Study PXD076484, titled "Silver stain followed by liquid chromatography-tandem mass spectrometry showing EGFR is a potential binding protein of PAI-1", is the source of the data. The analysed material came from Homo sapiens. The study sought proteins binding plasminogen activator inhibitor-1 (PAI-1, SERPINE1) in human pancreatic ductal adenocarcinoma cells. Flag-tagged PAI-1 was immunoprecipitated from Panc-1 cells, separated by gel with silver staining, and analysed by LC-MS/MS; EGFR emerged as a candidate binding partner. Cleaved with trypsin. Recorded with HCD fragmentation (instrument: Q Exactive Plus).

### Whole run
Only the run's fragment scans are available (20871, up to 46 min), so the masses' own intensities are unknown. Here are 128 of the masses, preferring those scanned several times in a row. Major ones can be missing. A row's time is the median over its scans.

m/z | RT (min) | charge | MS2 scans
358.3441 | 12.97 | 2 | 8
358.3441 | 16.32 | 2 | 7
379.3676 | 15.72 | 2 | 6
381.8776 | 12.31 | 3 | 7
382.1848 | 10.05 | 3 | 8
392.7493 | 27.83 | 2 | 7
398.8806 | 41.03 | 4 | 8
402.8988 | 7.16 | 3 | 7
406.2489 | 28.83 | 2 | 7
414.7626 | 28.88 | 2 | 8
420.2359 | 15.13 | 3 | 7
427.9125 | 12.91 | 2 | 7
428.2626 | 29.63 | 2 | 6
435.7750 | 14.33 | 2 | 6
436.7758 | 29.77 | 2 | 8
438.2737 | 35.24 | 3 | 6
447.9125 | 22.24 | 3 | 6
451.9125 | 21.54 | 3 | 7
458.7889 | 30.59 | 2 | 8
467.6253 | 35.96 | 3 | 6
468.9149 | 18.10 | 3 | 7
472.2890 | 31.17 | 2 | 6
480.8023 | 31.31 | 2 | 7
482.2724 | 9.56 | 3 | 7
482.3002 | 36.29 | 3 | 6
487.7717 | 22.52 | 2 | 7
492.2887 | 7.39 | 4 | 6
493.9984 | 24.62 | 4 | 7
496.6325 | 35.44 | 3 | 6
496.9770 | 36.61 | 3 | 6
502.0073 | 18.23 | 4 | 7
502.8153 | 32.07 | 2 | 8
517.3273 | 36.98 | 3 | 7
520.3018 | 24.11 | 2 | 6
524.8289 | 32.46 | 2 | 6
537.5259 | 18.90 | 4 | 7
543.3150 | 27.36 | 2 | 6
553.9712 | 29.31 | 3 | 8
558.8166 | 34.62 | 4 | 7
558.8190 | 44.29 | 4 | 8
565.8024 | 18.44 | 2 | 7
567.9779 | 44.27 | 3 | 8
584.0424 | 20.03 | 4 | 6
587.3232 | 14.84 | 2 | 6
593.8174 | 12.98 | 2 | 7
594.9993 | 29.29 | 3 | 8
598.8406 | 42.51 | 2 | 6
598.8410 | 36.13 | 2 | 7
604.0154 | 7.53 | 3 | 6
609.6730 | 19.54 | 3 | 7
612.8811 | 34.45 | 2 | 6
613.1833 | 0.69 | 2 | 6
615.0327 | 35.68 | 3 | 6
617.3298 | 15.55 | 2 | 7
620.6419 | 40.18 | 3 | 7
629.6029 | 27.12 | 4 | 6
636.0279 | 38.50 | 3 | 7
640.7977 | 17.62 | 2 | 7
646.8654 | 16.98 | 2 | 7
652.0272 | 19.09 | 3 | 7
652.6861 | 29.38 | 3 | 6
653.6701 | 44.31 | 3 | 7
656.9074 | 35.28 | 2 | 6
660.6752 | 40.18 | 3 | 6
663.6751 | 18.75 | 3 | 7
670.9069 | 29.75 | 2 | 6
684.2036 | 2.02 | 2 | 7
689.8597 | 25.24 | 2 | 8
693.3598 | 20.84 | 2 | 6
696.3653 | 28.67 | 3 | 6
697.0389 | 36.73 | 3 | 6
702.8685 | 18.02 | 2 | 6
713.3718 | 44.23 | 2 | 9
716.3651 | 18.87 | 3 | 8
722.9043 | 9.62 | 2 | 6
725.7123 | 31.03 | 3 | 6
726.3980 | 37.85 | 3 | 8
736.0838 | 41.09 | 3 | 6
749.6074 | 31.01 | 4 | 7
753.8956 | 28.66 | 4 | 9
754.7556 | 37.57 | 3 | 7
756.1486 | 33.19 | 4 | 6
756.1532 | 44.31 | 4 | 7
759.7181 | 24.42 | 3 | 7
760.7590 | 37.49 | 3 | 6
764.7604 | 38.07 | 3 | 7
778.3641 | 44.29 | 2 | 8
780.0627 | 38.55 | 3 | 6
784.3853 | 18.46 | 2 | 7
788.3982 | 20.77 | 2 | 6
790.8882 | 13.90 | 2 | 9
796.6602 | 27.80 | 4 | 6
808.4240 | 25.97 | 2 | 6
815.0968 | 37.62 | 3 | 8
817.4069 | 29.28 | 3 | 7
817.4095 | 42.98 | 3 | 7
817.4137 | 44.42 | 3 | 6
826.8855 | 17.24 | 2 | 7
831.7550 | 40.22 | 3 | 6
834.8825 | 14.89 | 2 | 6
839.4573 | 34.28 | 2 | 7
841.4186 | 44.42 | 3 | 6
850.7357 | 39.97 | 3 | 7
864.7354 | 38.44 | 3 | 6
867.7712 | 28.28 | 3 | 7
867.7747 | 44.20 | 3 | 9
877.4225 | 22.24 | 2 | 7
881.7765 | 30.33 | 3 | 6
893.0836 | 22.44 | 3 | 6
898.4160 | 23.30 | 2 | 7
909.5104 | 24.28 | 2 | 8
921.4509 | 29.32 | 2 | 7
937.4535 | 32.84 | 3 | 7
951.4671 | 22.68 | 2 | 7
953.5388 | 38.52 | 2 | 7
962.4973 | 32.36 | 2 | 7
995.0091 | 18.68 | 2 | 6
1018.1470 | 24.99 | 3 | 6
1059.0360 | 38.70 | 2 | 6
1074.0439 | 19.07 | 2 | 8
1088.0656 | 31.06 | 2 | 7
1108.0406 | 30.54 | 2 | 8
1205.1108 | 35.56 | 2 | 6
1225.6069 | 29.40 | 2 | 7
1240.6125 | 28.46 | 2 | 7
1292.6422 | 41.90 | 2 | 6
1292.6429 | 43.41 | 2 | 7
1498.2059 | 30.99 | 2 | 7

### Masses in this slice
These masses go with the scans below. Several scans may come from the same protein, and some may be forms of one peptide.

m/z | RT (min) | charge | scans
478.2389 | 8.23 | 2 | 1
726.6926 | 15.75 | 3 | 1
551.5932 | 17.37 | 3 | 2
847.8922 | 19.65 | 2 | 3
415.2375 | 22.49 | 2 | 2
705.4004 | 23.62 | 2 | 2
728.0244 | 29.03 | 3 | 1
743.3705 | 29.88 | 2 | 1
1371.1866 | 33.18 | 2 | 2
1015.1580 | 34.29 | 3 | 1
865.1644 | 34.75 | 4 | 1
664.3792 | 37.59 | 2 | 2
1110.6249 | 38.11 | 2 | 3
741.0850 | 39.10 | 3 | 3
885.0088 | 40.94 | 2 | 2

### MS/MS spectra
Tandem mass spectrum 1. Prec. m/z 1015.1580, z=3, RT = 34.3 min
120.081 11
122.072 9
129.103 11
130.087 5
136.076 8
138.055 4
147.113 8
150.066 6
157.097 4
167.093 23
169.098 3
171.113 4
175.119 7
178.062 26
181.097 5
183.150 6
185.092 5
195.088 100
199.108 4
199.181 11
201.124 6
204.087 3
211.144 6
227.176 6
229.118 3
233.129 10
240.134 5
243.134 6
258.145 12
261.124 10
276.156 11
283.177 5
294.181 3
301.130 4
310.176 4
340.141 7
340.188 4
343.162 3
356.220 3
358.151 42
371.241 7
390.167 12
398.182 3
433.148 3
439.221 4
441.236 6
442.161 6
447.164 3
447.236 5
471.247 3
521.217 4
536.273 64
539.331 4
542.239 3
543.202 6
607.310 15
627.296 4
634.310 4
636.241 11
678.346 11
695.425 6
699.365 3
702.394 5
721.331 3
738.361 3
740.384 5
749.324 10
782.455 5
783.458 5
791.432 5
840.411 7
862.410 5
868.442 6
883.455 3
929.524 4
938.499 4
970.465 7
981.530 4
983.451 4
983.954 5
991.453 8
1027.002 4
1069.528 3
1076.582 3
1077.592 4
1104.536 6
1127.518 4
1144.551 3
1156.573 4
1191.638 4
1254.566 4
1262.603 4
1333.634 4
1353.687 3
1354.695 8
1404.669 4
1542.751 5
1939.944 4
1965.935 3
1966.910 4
Interpretation: GHYYDILELPYHGDTLSMFIAAPYEK
Certainty: 99%
Protein: Plasminogen activator inhibitor 1 (SERPINE1, P05121)
What each peak is: 147.113 is y1, 276.156 is y2, 439.221 is y3, 536.273 is y4, 607.310 is y5, 678.346 is y6, 791.432 is y7, 938.499 is y8, 1156.573 is y10, 1542.751 is y14, 840.411 is y15++, 1939.944 is y17, 970.465 is y17++, 1027.002 is y18++, 195.088 is b2, 358.151 is b3, 521.217 is b4, 636.241 is b5, 749.324 is b6, 862.410 is b7, 991.453 is b8, 1104.536 is b9, 129.103 is y1-H2O, 130.087 is y1-NH3, 258.145 is y2-H2O, 1353.687 is y12-NH3, 340.141 is b3-H2O, 167.093 is a2, 721.331 is a6, 169.098 is int AP, 183.150 is int LP-CO, 199.181 is int IL-CO, 201.124 is int LS, 211.144 is int LP, 227.176 is int IL, 229.118 is int DI, 233.129 is int PY-CO, 240.134 is int AAP, 243.134 is int LE, 261.124 is int PY, 301.130 is int HY, 340.188 is int ELP, 356.220 is int ILE, 390.167 is int PYE, 398.182 is int PYH, 442.161 is int YYD, 471.247 is int DILE, 120.081 is imm F, 136.076 is imm Y

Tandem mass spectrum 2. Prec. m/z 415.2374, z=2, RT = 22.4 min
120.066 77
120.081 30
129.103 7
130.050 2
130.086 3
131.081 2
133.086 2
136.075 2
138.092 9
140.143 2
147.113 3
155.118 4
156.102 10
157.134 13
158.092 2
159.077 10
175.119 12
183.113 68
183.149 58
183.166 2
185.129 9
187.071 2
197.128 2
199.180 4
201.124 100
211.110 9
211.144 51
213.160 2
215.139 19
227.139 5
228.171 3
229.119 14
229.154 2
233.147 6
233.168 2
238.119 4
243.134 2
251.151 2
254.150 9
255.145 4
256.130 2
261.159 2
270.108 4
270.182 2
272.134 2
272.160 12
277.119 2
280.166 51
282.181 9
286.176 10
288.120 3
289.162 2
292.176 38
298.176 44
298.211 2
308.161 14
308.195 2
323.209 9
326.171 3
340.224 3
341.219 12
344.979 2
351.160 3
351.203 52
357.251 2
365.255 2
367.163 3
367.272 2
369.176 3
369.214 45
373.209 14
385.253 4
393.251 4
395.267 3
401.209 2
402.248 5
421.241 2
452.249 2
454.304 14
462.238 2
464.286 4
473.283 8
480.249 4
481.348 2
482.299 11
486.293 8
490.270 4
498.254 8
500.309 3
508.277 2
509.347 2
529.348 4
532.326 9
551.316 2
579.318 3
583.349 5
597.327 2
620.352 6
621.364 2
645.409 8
Interpretation: EVPLSALT
Certainty: 90%
Protein: Plasminogen activator inhibitor 1 (SERPINE1, P05121)
What each peak is: 120.066 is y1, 233.147 is y2, 229.119 is b2, 326.171 is b3, 597.327 is b6, 215.139 is y2-H2O, 286.176 is y3-H2O, 373.209 is y4-H2O, 486.293 is y5-H2O, 583.349 is y6-H2O, 211.110 is b2-H2O, 308.161 is b3-H2O, 421.241 is b4-H2O, 508.277 is b5-H2O, 579.318 is b6-H2O, 201.124 is a2, 298.176 is a3, 254.150 is int LSA-H2O, 272.160 is int LSA, 369.214 is int PLSA, 482.299 is int PLSAL

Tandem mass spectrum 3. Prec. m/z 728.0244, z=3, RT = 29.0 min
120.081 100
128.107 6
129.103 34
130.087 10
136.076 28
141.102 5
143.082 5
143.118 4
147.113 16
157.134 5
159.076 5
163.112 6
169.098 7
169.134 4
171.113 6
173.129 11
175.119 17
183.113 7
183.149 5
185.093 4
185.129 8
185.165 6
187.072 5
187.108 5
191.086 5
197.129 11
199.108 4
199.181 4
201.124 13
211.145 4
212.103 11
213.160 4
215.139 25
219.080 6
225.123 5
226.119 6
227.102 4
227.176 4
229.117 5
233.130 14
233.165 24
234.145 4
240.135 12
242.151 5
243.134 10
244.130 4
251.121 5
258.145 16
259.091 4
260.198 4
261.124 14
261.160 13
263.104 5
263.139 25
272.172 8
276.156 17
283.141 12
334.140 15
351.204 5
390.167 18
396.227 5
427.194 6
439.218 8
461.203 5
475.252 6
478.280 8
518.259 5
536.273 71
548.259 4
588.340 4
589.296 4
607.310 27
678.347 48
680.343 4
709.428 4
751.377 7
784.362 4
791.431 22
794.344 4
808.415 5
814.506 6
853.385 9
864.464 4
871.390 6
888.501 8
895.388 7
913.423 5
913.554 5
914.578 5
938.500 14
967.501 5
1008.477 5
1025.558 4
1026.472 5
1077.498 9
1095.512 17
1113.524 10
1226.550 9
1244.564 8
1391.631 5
Against scan 1, this peptide measures about 861.40 Da lighter. Shared peaks include that scan's y1, y2, y3, y4, y5, y6, y7 and y8. Moved by the same mass: scan 1's b9 to 243.134 (b2 here).
Interpretation: ELPYHGDTLSMFIAAPYEK
Certainty: 99%
Protein: Plasminogen activator inhibitor 1 (SERPINE1, P05121)
What each peak is: 147.113 is y1, 276.156 is y2, 439.218 is y3, 536.273 is y4, 607.310 is y5, 678.347 is y6, 791.431 is y7, 938.500 is y8, 243.134 is b2, 1113.524 is b10, 1244.564 is b11, 1391.631 is b12, 129.103 is y1-H2O, 130.087 is y1-NH3, 258.145 is y2-H2O, 518.259 is y4-H2O, 589.296 is y5-H2O, 225.123 is b2-H2O, 794.344 is b7-H2O, 895.388 is b8-H2O, 1008.477 is b9-H2O, 1095.512 is b10-H2O, 548.259 is b10-H2O++, 1226.550 is b11-H2O, 215.139 is a2, 141.102 is int AP-CO, 143.082 is int AA, 157.134 is int IA-CO, 169.098 is int AP, 173.129 is int LS-CO, 183.113 is int LS-H2O, 183.149 is int LP-CO, 185.129 is int IA, 191.086 is int SM-CO, 201.124 is int LS, 211.145 is int LP, 219.080 is int SM, 233.130 is int PY-CO, 233.165 is int FI-CO, 240.135 is int AAP, 261.124 is int PY, 261.160 is int FI, 390.167 is int PYE, 461.203 is int APYE, 120.081 is imm F, 136.076 is imm Y

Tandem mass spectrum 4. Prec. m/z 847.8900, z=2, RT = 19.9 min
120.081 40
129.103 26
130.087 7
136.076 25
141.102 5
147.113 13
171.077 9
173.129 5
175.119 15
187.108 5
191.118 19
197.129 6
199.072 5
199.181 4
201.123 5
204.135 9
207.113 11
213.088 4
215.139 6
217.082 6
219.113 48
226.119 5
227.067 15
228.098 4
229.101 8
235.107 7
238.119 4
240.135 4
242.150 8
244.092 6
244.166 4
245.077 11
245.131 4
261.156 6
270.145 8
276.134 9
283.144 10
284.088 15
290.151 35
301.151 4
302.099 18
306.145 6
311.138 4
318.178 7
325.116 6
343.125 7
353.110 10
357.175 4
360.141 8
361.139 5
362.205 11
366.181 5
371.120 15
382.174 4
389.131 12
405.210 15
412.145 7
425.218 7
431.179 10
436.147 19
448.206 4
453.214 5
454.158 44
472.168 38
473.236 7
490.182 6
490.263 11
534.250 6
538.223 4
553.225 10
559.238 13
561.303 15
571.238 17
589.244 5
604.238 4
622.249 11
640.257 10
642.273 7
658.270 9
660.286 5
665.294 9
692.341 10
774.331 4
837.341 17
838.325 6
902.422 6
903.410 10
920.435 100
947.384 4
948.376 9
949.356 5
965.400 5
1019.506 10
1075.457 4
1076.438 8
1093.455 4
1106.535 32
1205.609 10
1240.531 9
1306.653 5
Interpretation: [+42.0106]-SDGSTVSVPMMAQTNK
Certainty: 85%
Competing matches: something else, probability 15%
Protein: Plasminogen activator inhibitor 1 (SERPINE1, P05121)
What each peak is: 147.113 is y1, 261.156 is y2, 362.205 is y3, 490.263 is y4, 561.303 is y5, 692.341 is y6, 920.435 is y8, 1019.506 is y9, 1106.535 is y10, 1205.609 is y11, 1306.653 is y12, 245.077 is b2, 302.099 is b3, 389.131 is b4, 490.182 is b5, 589.244 is b6, 129.103 is y1-H2O, 130.087 is y1-NH3, 473.236 is y4-NH3, 902.422 is y8-H2O, 903.410 is y8-NH3, 227.067 is b2-H2O, 284.088 is b3-H2O, 371.120 is b4-H2O, 472.168 is b5-H2O, 571.238 is b6-H2O, 658.270 is b7-H2O, 217.082 is a2, 361.139 is a4, 301.151 is int AQT, 360.141 is int PMM, 431.179 is int PMMA, 559.238 is int PMMAQ, 660.286 is int PMMAQT

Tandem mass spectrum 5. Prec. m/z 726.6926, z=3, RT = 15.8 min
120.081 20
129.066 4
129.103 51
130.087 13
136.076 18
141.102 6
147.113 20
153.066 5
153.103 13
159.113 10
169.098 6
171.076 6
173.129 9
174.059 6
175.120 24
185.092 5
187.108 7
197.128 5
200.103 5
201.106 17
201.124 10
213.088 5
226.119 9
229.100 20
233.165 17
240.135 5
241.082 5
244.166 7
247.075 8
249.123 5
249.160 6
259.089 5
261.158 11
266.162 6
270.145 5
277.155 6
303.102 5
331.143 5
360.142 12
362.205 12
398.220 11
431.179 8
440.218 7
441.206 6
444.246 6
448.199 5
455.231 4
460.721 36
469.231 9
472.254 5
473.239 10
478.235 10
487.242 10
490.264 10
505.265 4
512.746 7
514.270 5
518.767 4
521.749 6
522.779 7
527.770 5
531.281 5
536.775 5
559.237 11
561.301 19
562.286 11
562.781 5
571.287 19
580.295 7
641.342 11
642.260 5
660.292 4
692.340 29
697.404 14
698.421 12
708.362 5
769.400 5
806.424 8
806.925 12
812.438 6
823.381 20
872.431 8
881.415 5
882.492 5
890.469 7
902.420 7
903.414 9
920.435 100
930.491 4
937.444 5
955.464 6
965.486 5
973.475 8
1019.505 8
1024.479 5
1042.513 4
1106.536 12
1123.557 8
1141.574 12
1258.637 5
Compared with scan 4, this peptide measures about 483.29 Da heavier. The peaks in common include scan 4's y1, y3, y4, y5, y6, y8, y9 and y10. Shifted by that mass: scan 4's b4 to 872.431 (b8 here), b5 to 973.475 (b9 here).
Interpretation: LFHKSDGSTVSVPMMAQTNK
Certainty: 99%
Protein: Plasminogen activator inhibitor 1 (SERPINE1, P05121)
What each peak is: 147.113 is y1, 362.205 is y3, 490.264 is y4, 561.301 is y5, 692.340 is y6, 823.381 is y7, 920.435 is y8, 460.721 is y8++, 1019.505 is y9, 1106.536 is y10, 261.158 is b2, 398.220 is b3, 872.431 is b8, 973.475 is b9, 487.242 is b9++, 536.775 is b10++, 580.295 is b11++, 1258.637 is b12, 129.103 is y1-H2O, 130.087 is y1-NH3, 472.254 is y4-H2O, 473.239 is y4-NH3, 902.420 is y8-H2O, 903.414 is y8-NH3, 1024.479 is y19-NH3++, 955.464 is b9-H2O, 478.235 is b9-H2O++, 527.770 is b10-H2O++, 1141.574 is b11-H2O, 571.287 is b11-H2O++, 233.165 is a2, 159.113 is int VS-CO, 169.098 is int VS-H2O, 173.129 is int TV-CO, 187.108 is int VS, 197.128 is int VP, 200.103 is int AQ, 201.106 is int PM-CO, 201.124 is int TV, 229.100 is int PM, 266.162 is int HK, 331.143 is int MAQ, 360.142 is int PMM, 431.179 is int PMMA, 559.237 is int PMMAQ, 120.081 is imm F

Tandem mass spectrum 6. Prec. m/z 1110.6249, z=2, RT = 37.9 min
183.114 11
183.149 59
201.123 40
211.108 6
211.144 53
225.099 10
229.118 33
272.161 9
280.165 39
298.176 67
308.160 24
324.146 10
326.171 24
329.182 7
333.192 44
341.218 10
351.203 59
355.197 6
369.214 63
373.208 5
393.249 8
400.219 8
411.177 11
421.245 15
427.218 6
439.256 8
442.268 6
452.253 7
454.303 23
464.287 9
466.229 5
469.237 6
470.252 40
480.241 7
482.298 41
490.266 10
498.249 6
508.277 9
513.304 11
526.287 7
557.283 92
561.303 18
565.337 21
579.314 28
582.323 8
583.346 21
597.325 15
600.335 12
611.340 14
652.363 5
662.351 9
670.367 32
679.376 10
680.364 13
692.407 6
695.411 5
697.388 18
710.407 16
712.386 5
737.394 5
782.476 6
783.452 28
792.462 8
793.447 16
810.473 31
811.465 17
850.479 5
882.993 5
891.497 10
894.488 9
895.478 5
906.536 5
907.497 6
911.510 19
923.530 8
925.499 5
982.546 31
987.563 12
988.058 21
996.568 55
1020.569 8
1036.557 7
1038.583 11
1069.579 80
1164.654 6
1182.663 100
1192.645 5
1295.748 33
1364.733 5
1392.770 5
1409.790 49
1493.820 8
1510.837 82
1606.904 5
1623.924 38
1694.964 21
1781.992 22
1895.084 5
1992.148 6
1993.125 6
Relative to scan 2, the neutral mass is about 1390.77 Da heavier. Shared peaks include that scan's b2, b3 and b6. Moved by the same mass: that scan's y1 to 1510.837 (y13 here), y2 to 1623.924 (y14 here).
Interpretation: EVPLSALTNILSAQLISHWK
Certainty: 99%
Protein: Plasminogen activator inhibitor 1 (SERPINE1, P05121)
What each peak is: 333.192 is y2, 470.252 is y3, 557.283 is y4, 670.367 is y5, 783.452 is y6, 911.510 is y7, 982.546 is y8, 1069.579 is y9, 1182.663 is y10, 1295.748 is y11, 1409.790 is y12, 1510.837 is y13, 1623.924 is y14, 1694.964 is y15, 1781.992 is y16, 891.497 is y16++, 1895.084 is y17, 996.568 is y18++, 229.118 is b2, 326.171 is b3, 439.256 is b4, 526.287 is b5, 597.325 is b6, 710.407 is b7, 925.499 is b9, 1038.583 is b10, 652.363 is y5-H2O, 894.488 is y7-NH3, 1164.654 is y10-H2O, 1392.770 is y12-NH3, 1493.820 is y13-NH3, 1606.904 is y14-NH3, 882.993 is y16-NH3++, 987.563 is y18-H2O++, 988.058 is y18-NH3++, 211.108 is b2-H2O, 308.160 is b3-H2O, 421.245 is b4-H2O, 508.277 is b5-H2O, 579.314 is b6-H2O, 793.447 is b8-H2O, 907.497 is b9-H2O, 1020.569 is b10-H2O, 201.123 is a2, 298.176 is a3, 183.149 is int PL-CO, 211.144 is int PL, 225.099 is int SH, 272.161 is int LSA, 324.146 is int HW, 329.182 is int LTN, 341.218 is int NIL, 369.214 is int PLSA, 373.208 is int SALT, 400.219 is int ALTN, 411.177 is int SHW, 442.268 is int LTNI, 482.298 is int PLSAL, 583.346 is int PLSALT

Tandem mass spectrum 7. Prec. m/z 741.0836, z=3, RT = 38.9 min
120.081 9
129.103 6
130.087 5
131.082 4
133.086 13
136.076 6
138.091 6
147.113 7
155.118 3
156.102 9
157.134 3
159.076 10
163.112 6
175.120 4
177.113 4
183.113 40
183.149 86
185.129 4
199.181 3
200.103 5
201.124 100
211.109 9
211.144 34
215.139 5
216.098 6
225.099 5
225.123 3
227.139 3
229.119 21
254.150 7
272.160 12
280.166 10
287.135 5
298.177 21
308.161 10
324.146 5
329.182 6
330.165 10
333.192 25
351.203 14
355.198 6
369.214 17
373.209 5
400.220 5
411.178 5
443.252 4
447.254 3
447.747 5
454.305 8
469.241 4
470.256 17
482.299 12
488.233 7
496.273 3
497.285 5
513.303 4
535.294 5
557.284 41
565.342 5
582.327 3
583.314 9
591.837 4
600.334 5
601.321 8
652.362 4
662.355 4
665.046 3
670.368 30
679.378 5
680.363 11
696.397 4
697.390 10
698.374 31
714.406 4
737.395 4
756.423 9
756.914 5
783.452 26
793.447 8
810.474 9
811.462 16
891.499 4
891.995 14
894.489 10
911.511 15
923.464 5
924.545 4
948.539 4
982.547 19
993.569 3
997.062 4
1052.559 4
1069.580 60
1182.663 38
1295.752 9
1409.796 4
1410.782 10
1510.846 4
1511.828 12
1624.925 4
Compared with scan 6, the neutral mass is about 0.99 Da heavier. Recurring here: that scan's y4, y5, y6, y7, y8, y9, y10 and y11. Shifted by that mass, divided by the ion's charge: that scan's y12 to 1410.782, y13 to 1511.828, y14 to 1624.925, y16++ to 891.995, y18++ to 997.062.
Interpretation: EVPLSALTN[+0.9840]ILSAQLISHWK
Certainty: 99%
Protein: Plasminogen activator inhibitor 1 (SERPINE1, P05121)
What each peak is: 147.113 is y1, 333.192 is y2, 470.256 is y3, 557.284 is y4, 670.368 is y5, 783.452 is y6, 911.511 is y7, 982.547 is y8, 1069.580 is y9, 535.294 is y9++, 1182.663 is y10, 591.837 is y10++, 1295.752 is y11, 1410.782 is y12, 1511.828 is y13, 756.423 is y13++, 1624.925 is y14, 891.995 is y16++, 948.539 is y17++, 997.062 is y18++, 665.046 is y18+++, 229.119 is b2, 811.462 is b8, 129.103 is y1-H2O, 130.087 is y1-NH3, 652.362 is y5-H2O, 894.489 is y7-NH3, 447.254 is y7-H2O++, 447.747 is y7-NH3++, 1052.559 is y9-NH3, 211.109 is b2-H2O, 308.161 is b3-H2O, 793.447 is b8-H2O, 201.124 is a2, 298.177 is a3, 131.082 is int SA-CO, 157.134 is int AL-CO, 159.076 is int SA, 183.149 is int PL-CO, 185.129 is int AL, 200.103 is int AQ, 211.144 is int PL, 215.139 is int LT, 225.099 is int SH, 254.150 is int LSA-H2O, 272.160 is int LSA, 287.135 is int SAQ, 324.146 is int HW, 330.165 is int LTN[+0.9840], 369.214 is int PLSA, 373.209 is int SALT, 400.220 is int LSAQ, 411.178 is int SHW, 443.252 is int LTN[+0.9840]I, 482.299 is int PLSAL

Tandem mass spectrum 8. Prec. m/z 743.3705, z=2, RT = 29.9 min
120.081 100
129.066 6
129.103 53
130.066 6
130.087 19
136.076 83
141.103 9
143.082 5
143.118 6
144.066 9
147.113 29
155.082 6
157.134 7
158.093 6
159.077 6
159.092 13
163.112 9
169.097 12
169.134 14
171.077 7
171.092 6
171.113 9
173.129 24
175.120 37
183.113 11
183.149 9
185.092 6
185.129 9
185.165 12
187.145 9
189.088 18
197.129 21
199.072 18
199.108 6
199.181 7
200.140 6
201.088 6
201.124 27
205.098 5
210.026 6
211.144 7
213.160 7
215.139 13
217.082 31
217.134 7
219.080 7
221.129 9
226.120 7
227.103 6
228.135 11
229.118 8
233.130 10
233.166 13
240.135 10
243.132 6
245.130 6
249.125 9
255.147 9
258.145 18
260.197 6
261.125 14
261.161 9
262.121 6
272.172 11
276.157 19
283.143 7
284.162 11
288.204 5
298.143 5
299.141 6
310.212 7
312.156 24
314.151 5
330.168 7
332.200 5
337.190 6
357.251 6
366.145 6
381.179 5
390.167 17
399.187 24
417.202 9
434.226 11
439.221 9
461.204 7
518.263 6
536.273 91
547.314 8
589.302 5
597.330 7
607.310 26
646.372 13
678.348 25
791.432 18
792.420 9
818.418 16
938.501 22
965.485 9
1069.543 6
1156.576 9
Against scan 3, the neutral mass is about 696.32 Da lighter. Shared peaks include scan 3's y1, y2, y3, y4, y5, y6, y7 and y8. Shifted by that mass: scan 3's b10 to 417.202 (b4 here).
Interpretation: DTLSMFIAAPYEK
Certainty: 99%
Protein: Plasminogen activator inhibitor 1 (SERPINE1, P05121)
What each peak is: 147.113 is y1, 276.157 is y2, 439.221 is y3, 536.273 is y4, 607.310 is y5, 678.348 is y6, 791.432 is y7, 938.501 is y8, 1069.543 is y9, 1156.576 is y10, 217.082 is b2, 330.168 is b3, 417.202 is b4, 129.103 is y1-H2O, 130.087 is y1-NH3, 258.145 is y2-H2O, 518.263 is y4-H2O, 589.302 is y5-H2O, 199.072 is b2-H2O, 312.156 is b3-H2O, 399.187 is b4-H2O, 189.088 is a2, 141.103 is int AP-CO, 143.082 is int AA, 157.134 is int IA-CO, 169.097 is int AP, 173.129 is int LS-CO, 183.113 is int LS-H2O, 185.129 is int IA, 187.145 is int TL-CO, 197.129 is int TL-H2O, 201.124 is int LS, 215.139 is int TL, 219.080 is int SM, 233.130 is int PY-CO, 233.166 is int FI-CO, 240.135 is int AAP, 261.125 is int PY, 261.161 is int FI, 332.200 is int FIA, 390.167 is int PYE, 461.204 is int APYE, 120.081 is imm F, 136.076 is imm Y

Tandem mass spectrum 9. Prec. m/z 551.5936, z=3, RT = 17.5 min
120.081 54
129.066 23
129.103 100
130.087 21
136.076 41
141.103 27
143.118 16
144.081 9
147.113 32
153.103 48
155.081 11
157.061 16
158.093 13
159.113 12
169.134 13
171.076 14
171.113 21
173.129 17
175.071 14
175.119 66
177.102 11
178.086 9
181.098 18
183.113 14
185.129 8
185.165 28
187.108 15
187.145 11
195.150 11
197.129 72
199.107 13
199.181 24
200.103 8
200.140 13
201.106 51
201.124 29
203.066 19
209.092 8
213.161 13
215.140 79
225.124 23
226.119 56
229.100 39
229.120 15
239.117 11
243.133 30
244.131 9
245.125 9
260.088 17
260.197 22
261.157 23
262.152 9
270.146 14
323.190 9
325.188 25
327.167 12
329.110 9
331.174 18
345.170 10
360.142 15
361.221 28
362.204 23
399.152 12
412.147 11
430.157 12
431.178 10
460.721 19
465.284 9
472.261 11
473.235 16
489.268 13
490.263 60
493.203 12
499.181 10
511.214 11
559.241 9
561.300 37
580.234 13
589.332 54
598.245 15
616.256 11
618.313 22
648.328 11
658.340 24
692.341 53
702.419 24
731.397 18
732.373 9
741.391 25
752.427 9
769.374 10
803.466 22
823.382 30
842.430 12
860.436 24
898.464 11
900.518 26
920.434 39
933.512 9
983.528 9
Compared with scan 4, the neutral mass is about 42.01 Da lighter. Shared peaks include scan 4's y1, y2, y3, y4, y5, y6 and y8. Moved by the same mass: that scan's b2 to 203.066, b3 to 260.088.
Interpretation: SDGSTVSVPMMAQTNK
Certainty: 99%
Protein: Plasminogen activator inhibitor 1 (SERPINE1, P05121)
What each peak is: 147.113 is y1, 261.157 is y2, 362.204 is y3, 490.263 is y4, 561.300 is y5, 692.341 is y6, 823.382 is y7, 920.434 is y8, 460.721 is y8++, 203.066 is b2, 260.088 is b3, 129.103 is y1-H2O, 130.087 is y1-NH3, 244.131 is y2-NH3, 473.235 is y4-NH3, 329.110 is b4-H2O, 430.157 is b5-H2O, 616.256 is b7-H2O, 175.071 is a2, 360.142 is int PMM, 431.178 is int PMMA, 559.241 is int PMMAQ

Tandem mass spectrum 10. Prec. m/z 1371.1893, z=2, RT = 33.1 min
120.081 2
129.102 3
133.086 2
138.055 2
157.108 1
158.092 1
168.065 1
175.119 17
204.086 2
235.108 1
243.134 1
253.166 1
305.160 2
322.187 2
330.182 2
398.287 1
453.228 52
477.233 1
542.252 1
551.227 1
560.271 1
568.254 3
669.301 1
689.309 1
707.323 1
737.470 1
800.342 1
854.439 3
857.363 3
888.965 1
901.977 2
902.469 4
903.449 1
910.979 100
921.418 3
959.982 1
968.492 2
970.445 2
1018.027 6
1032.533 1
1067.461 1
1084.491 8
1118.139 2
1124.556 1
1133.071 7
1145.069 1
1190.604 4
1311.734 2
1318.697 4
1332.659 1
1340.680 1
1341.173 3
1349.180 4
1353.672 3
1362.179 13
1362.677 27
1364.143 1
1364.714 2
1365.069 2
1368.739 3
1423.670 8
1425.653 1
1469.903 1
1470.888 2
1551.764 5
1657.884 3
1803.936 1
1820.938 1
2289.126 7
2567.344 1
Interpretation: FSLETEVDLRKPLENLGMTDMFR
Certainty: 99%
Protein: Plasminogen activator inhibitor 1 (SERPINE1, P05121)
What each peak is: 175.119 is y1, 322.187 is y2, 453.228 is y3, 568.254 is y4, 669.301 is y5, 800.342 is y6, 857.363 is y7, 970.445 is y8, 1084.491 is y9, 1423.670 is y12, 1551.764 is y13, 854.439 is y14++, 1820.938 is y15, 910.979 is y15++, 968.492 is y16++, 1018.027 is y17++, 1133.071 is y19++, 235.108 is b2, 477.233 is b4, 707.323 is b6, 921.418 is b8, 1190.604 is b10, 1318.697 is b11, 1657.884 is b14, 2289.126 is b20, 1145.069 is b20++, 157.108 is y1-H2O, 158.092 is y1-NH3, 305.160 is y2-NH3, 551.227 is y4-NH3, 1067.461 is y9-NH3, 1803.936 is y15-NH3, 901.977 is y15-H2O++, 902.469 is y15-NH3++, 959.982 is y16-NH3++, 1124.556 is y19-NH3++, 330.182 is b3-H2O, 560.271 is b5-H2O, 689.309 is b6-H2O, 1362.179 is p-H2O++, 1362.677 is p-NH3++, 243.134 is int LE, 398.287 is int LRK, 120.081 is imm F

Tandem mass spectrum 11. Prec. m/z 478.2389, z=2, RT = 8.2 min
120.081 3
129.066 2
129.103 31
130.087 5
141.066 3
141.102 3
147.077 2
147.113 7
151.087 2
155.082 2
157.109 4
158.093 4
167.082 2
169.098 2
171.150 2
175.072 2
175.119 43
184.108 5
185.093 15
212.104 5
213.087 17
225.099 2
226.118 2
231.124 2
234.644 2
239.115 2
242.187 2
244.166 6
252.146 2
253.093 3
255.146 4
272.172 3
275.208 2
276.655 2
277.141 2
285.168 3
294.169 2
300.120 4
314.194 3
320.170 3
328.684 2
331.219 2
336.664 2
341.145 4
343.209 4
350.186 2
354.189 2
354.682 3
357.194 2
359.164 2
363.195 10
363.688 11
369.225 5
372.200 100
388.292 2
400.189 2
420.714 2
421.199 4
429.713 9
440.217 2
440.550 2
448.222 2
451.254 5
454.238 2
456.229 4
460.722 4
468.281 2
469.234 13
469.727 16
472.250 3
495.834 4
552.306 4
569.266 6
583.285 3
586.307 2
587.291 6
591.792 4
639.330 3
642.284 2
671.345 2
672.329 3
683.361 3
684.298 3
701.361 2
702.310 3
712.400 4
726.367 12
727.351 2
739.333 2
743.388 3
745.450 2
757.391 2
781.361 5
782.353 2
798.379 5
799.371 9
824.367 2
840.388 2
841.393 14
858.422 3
Interpretation: PDSSTHRR
Certainty: 99%
Protein: Plasminogen activator inhibitor 1 (SERPINE1, P05121)
What each peak is: 175.119 is y1, 331.219 is y2, 468.281 is y3, 285.168 is y4++, 328.684 is y5++, 743.388 is y6, 372.200 is y6++, 858.422 is y7, 429.713 is y7++, 213.087 is b2, 300.120 is b3, 781.361 is b7, 157.109 is y1-H2O, 158.093 is y1-NH3, 314.194 is y2-NH3, 451.254 is y3-NH3, 552.306 is y4-NH3, 276.655 is y4-NH3++, 639.330 is y5-NH3, 320.170 is y5-NH3++, 726.367 is y6-NH3, 363.195 is y6-H2O++, 363.688 is y6-NH3++, 841.393 is y7-NH3, 421.199 is y7-NH3++, 185.093 is a2, 469.234 is p-H2O++, 469.727 is p-NH3++, 147.077 is int SS-CO, 175.072 is int SS, 239.115 is int TH, 294.169 is int HR

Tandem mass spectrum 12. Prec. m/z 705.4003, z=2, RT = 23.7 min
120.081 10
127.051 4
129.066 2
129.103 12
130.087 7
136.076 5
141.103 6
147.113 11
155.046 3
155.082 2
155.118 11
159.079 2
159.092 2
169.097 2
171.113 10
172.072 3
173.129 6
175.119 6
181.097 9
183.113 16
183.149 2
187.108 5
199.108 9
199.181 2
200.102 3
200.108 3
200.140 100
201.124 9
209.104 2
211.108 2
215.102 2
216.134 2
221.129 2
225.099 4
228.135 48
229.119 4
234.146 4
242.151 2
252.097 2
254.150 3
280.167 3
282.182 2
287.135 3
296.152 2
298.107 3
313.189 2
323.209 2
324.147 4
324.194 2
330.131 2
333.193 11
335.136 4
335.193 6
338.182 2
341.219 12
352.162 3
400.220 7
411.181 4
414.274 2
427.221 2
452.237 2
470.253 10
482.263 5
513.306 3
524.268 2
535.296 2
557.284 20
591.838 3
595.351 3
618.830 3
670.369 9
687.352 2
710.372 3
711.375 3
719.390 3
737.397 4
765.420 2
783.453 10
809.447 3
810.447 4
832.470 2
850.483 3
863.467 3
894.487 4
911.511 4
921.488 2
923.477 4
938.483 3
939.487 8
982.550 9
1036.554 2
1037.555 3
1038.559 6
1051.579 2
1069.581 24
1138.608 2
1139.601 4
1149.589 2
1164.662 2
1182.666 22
Relative to scan 6, the neutral mass is about 810.45 Da lighter. The peaks in common include that scan's y3, y4, y5, y6, y7, y8, y9 and y10. Moved by the same mass: that scan's b10 to 228.135 (b2 here).
Interpretation: NILSAQLISHWK
Certainty: 99%
Protein: Plasminogen activator inhibitor 1 (SERPINE1, P05121)
What each peak is: 147.113 is y1, 333.193 is y2, 470.253 is y3, 557.284 is y4, 670.369 is y5, 783.453 is y6, 911.511 is y7, 982.550 is y8, 1069.581 is y9, 535.296 is y9++, 1182.666 is y10, 591.838 is y10++, 228.135 is b2, 341.219 is b3, 129.103 is y1-H2O, 130.087 is y1-NH3, 894.487 is y7-NH3, 1051.579 is y9-H2O, 1164.662 is y10-H2O, 211.108 is b2-NH3, 323.209 is b3-H2O, 324.194 is b3-NH3, 482.263 is b5-NH3, 200.140 is a2, 173.129 is int LS-CO, 183.113 is int LS-H2O, 200.102 is int AQ, 201.124 is int LS, 225.099 is int SH, 242.151 is int QL, 287.135 is int SAQ, 296.152 is int HW-CO, 313.189 is int AQL, 324.147 is int HW, 338.182 is int ISH, 400.220 is int LSAQ, 411.181 is int SHW, 159.092 is imm W

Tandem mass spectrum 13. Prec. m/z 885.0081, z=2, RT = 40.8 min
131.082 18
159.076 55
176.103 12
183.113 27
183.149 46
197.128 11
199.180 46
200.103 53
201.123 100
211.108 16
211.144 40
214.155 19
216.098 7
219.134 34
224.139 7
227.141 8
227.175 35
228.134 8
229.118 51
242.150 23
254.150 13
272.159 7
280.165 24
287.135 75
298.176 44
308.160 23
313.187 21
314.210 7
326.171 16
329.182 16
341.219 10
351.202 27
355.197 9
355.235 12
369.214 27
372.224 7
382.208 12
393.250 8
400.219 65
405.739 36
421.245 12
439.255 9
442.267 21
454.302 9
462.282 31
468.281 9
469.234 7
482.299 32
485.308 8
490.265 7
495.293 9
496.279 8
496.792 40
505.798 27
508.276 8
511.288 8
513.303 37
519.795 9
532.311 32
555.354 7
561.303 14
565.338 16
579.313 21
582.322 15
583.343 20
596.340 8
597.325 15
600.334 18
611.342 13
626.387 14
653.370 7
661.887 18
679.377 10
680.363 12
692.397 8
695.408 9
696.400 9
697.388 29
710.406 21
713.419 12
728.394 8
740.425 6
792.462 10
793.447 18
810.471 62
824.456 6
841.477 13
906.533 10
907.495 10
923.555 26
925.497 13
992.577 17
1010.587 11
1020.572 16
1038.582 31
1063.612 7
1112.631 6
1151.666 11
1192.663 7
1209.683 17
Relative to scan 6, this peptide measures about 451.23 Da lighter. The peaks in common include that scan's b2, b3, b4, b6, b7, b9 and b10. Moved by the same mass: that scan's y5 to 219.134 (y2 here).
Interpretation: EVPLSALTNILSAQLIS
Certainty: 99%
Protein: Plasminogen activator inhibitor 1 (SERPINE1, P05121)
What each peak is: 219.134 is y2, 229.118 is b2, 326.171 is b3, 439.255 is b4, 597.325 is b6, 710.406 is b7, 925.497 is b9, 1038.582 is b10, 1151.666 is b11, 314.210 is y3-H2O, 442.267 is y4-H2O, 513.303 is y5-H2O, 600.334 is y6-H2O, 713.419 is y7-H2O, 211.108 is b2-H2O, 308.160 is b3-H2O, 421.245 is b4-H2O, 508.276 is b5-H2O, 579.313 is b6-H2O, 692.397 is b7-H2O, 793.447 is b8-H2O, 907.495 is b9-H2O, 1020.572 is b10-H2O, 201.123 is a2, 298.176 is a3, 1010.587 is a10, 254.150 is int LSA-H2O, 272.159 is int LSA, 287.135 is int SAQ, 313.187 is int AQL, 329.182 is int LTN, 341.219 is int NIL, 355.235 is int QLI, 369.214 is int PLSA, 400.219 is int ALTN, 482.299 is int PLSAL, 583.343 is int PLSALT

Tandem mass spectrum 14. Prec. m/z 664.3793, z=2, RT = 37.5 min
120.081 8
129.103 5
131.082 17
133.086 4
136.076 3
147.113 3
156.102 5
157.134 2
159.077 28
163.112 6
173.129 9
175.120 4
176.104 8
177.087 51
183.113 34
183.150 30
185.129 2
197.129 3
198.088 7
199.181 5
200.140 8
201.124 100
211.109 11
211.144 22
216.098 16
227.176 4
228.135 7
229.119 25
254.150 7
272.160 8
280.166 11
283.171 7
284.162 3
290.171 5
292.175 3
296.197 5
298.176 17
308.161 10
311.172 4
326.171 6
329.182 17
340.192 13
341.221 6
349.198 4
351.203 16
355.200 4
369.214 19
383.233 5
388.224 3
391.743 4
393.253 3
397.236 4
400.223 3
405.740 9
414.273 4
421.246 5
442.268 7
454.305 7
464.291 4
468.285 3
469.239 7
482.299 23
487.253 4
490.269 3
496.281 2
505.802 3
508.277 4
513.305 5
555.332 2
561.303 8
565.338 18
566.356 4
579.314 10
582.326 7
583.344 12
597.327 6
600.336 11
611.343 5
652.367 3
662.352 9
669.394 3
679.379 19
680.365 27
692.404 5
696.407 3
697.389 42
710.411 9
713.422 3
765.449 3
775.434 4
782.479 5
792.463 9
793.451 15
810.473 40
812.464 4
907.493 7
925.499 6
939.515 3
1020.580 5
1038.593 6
Compared with scan 13, the neutral mass is about 441.26 Da lighter. Shared peaks include scan 13's b2, b3, b6, b7, b9 and b10.
Interpretation: EVPLSALTNILSA
Certainty: 99%
Protein: Plasminogen activator inhibitor 1 (SERPINE1, P05121)
What each peak is: 177.087 is y2, 290.171 is y3, 229.119 is b2, 326.171 is b3, 597.327 is b6, 710.411 is b7, 925.499 is b9, 1038.593 is b10, 159.077 is y2-H2O, 272.160 is y3-H2O, 600.336 is y6-H2O, 713.422 is y7-H2O, 211.109 is b2-H2O, 308.161 is b3-H2O, 421.246 is b4-H2O, 508.277 is b5-H2O, 579.314 is b6-H2O, 692.404 is b7-H2O, 793.451 is b8-H2O, 907.493 is b9-H2O, 1020.580 is b10-H2O, 201.124 is a2, 298.176 is a3, 311.172 is int LTN-H2O, 329.182 is int LTN, 341.221 is int NIL, 369.214 is int PLSA, 400.223 is int ALTN, 442.268 is int LTNI, 482.299 is int PLSAL, 583.344 is int PLSALT

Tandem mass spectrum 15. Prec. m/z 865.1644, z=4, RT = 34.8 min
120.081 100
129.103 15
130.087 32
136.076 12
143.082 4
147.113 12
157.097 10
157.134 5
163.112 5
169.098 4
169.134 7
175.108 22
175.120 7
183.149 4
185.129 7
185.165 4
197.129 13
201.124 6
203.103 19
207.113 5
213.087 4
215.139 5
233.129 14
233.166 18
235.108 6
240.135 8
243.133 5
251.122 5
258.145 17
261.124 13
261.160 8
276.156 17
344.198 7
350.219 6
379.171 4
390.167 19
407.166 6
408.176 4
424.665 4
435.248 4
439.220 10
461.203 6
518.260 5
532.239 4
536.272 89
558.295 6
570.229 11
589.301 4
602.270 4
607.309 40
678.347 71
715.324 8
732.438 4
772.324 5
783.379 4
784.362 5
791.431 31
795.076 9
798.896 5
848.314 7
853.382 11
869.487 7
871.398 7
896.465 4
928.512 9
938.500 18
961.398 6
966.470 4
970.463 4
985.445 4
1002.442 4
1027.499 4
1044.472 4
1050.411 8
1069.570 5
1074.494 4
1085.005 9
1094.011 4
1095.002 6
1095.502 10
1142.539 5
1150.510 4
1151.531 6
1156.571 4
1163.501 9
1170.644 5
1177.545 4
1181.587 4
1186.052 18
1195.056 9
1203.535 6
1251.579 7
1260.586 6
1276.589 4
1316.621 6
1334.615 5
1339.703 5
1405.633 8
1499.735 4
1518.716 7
Relative to scan 1, this peptide measures about 414.18 Da heavier. Shared peaks include that scan's y3, y4, y5, y6, y7, y8, y10 and y17++. Moved by the same mass: that scan's b3 to 772.324 (b7 here), b5 to 1050.411 (b9 here), b6 to 1163.501 (b10 here), b7 to 1276.589 (b11 here), b8 to 1405.633 (b12 here).
Interpretation: TTPDGHYYDILELPYHGDTLSMFIAAPYEK
Certainty: 99%
Protein: Plasminogen activator inhibitor 1 (SERPINE1, P05121)
What each peak is: 147.113 is y1, 276.156 is y2, 439.220 is y3, 536.272 is y4, 607.309 is y5, 678.347 is y6, 791.431 is y7, 938.500 is y8, 1156.571 is y10, 970.463 is y17++, 203.103 is b2, 772.324 is b7, 1050.411 is b9, 1163.501 is b10, 1276.589 is b11, 1405.633 is b12, 1518.716 is b13, 1044.472 is b18++, 1095.002 is b19++, 1151.531 is b20++, 1195.056 is b21++, 1260.586 is b22++, 129.103 is y1-H2O, 130.087 is y1-NH3, 258.145 is y2-H2O, 518.260 is y4-H2O, 589.301 is y5-H2O, 1142.539 is b20-H2O++, 1186.052 is b21-H2O++, 1251.579 is b22-H2O++, 175.108 is a2, 143.082 is int AA, 157.134 is int IA-CO, 169.098 is int AP, 185.129 is int IA, 197.129 is int TL-H2O, 201.124 is int LS, 213.087 is int PD, 215.139 is int TL, 233.129 is int PY-CO, 233.166 is int FI-CO, 240.135 is int AAP, 243.133 is int LE, 261.124 is int PY, 261.160 is int FI, 390.167 is int PYE, 407.166 is int PDGH, 461.203 is int APYE, 570.229 is int PDGHY, 120.081 is imm F, 136.076 is imm Y, 1095.502 is b19++ isotope

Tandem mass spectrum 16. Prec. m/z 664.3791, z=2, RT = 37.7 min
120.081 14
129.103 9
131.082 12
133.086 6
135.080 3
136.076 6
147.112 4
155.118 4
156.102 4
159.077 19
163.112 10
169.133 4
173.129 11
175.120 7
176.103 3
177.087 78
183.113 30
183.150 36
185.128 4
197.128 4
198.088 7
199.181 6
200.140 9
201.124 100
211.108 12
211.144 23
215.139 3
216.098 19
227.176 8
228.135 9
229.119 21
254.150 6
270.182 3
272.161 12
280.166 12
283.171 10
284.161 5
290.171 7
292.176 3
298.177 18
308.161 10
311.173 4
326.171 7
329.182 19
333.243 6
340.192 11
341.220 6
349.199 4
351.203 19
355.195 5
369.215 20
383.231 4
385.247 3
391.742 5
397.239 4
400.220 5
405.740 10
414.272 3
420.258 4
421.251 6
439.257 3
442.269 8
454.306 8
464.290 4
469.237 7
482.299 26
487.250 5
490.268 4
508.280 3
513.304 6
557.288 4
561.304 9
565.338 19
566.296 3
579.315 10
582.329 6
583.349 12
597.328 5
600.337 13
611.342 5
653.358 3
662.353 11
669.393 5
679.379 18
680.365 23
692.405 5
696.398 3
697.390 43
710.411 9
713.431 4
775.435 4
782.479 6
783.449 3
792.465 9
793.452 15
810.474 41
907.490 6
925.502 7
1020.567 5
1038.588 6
Same precursor as scan 14 and at about the same time. The peaks in common include that scan's b2, b3, b6, b7, b9, b10, y2 and y3.
Interpretation: EVPLSALTNILSA
Certainty: 99%
Protein: Plasminogen activator inhibitor 1 (SERPINE1, P05121)
What each peak is: 177.087 is y2, 290.171 is y3, 229.119 is b2, 326.171 is b3, 439.257 is b4, 597.328 is b6, 710.411 is b7, 925.502 is b9, 1038.588 is b10, 159.077 is y2-H2O, 272.161 is y3-H2O, 385.247 is y4-H2O, 600.337 is y6-H2O, 211.108 is b2-H2O, 308.161 is b3-H2O, 508.280 is b5-H2O, 579.315 is b6-H2O, 692.405 is b7-H2O, 793.452 is b8-H2O, 907.490 is b9-H2O, 1020.567 is b10-H2O, 201.124 is a2, 298.177 is a3, 311.173 is int LTN-H2O, 329.182 is int LTN, 341.220 is int NIL, 369.215 is int PLSA, 400.220 is int ALTN, 442.269 is int LTNI, 482.299 is int PLSAL, 583.349 is int PLSALT

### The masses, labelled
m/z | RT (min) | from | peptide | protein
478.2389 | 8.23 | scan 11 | PDSSTHRR | SERPINE1
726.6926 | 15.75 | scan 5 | LFHKSDGSTVSVPMMAQTNK | SERPINE1
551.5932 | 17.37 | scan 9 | SDGSTVSVPMMAQTNK | SERPINE1
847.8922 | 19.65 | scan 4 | [+42.0106]-SDGSTVSVPMMAQTNK | SERPINE1
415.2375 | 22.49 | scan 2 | EVPLSALT | SERPINE1
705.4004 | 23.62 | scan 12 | NILSAQLISHWK | SERPINE1
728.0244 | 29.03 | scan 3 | ELPYHGDTLSMFIAAPYEK | SERPINE1
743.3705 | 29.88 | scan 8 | DTLSMFIAAPYEK | SERPINE1
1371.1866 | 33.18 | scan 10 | FSLETEVDLRKPLENLGMTDMFR | SERPINE1
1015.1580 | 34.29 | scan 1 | GHYYDILELPYHGDTLSMFIAAPYEK | SERPINE1
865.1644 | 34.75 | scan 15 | TTPDGHYYDILELPYHGDTLSMFIAAPYEK | SERPINE1
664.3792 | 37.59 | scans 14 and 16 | EVPLSALTNILSA | SERPINE1
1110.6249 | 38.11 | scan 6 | EVPLSALTNILSAQLISHWK | SERPINE1
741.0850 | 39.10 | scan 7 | EVPLSALTN[+0.9840]ILSAQLISHWK | SERPINE1
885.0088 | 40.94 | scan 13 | EVPLSALTNILSAQLIS | SERPINE1

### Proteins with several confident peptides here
- Scans 1, 2, 3, 4, 5, 6, 7, 8, 9, 10, 11, 12, 13, 14, 15 and 16: 13 peptides of Plasminogen activator inhibitor 1 (SERPINE1, P05121). These scans cover residues 203-230, 237-286 and 301-323 of its 402 residues.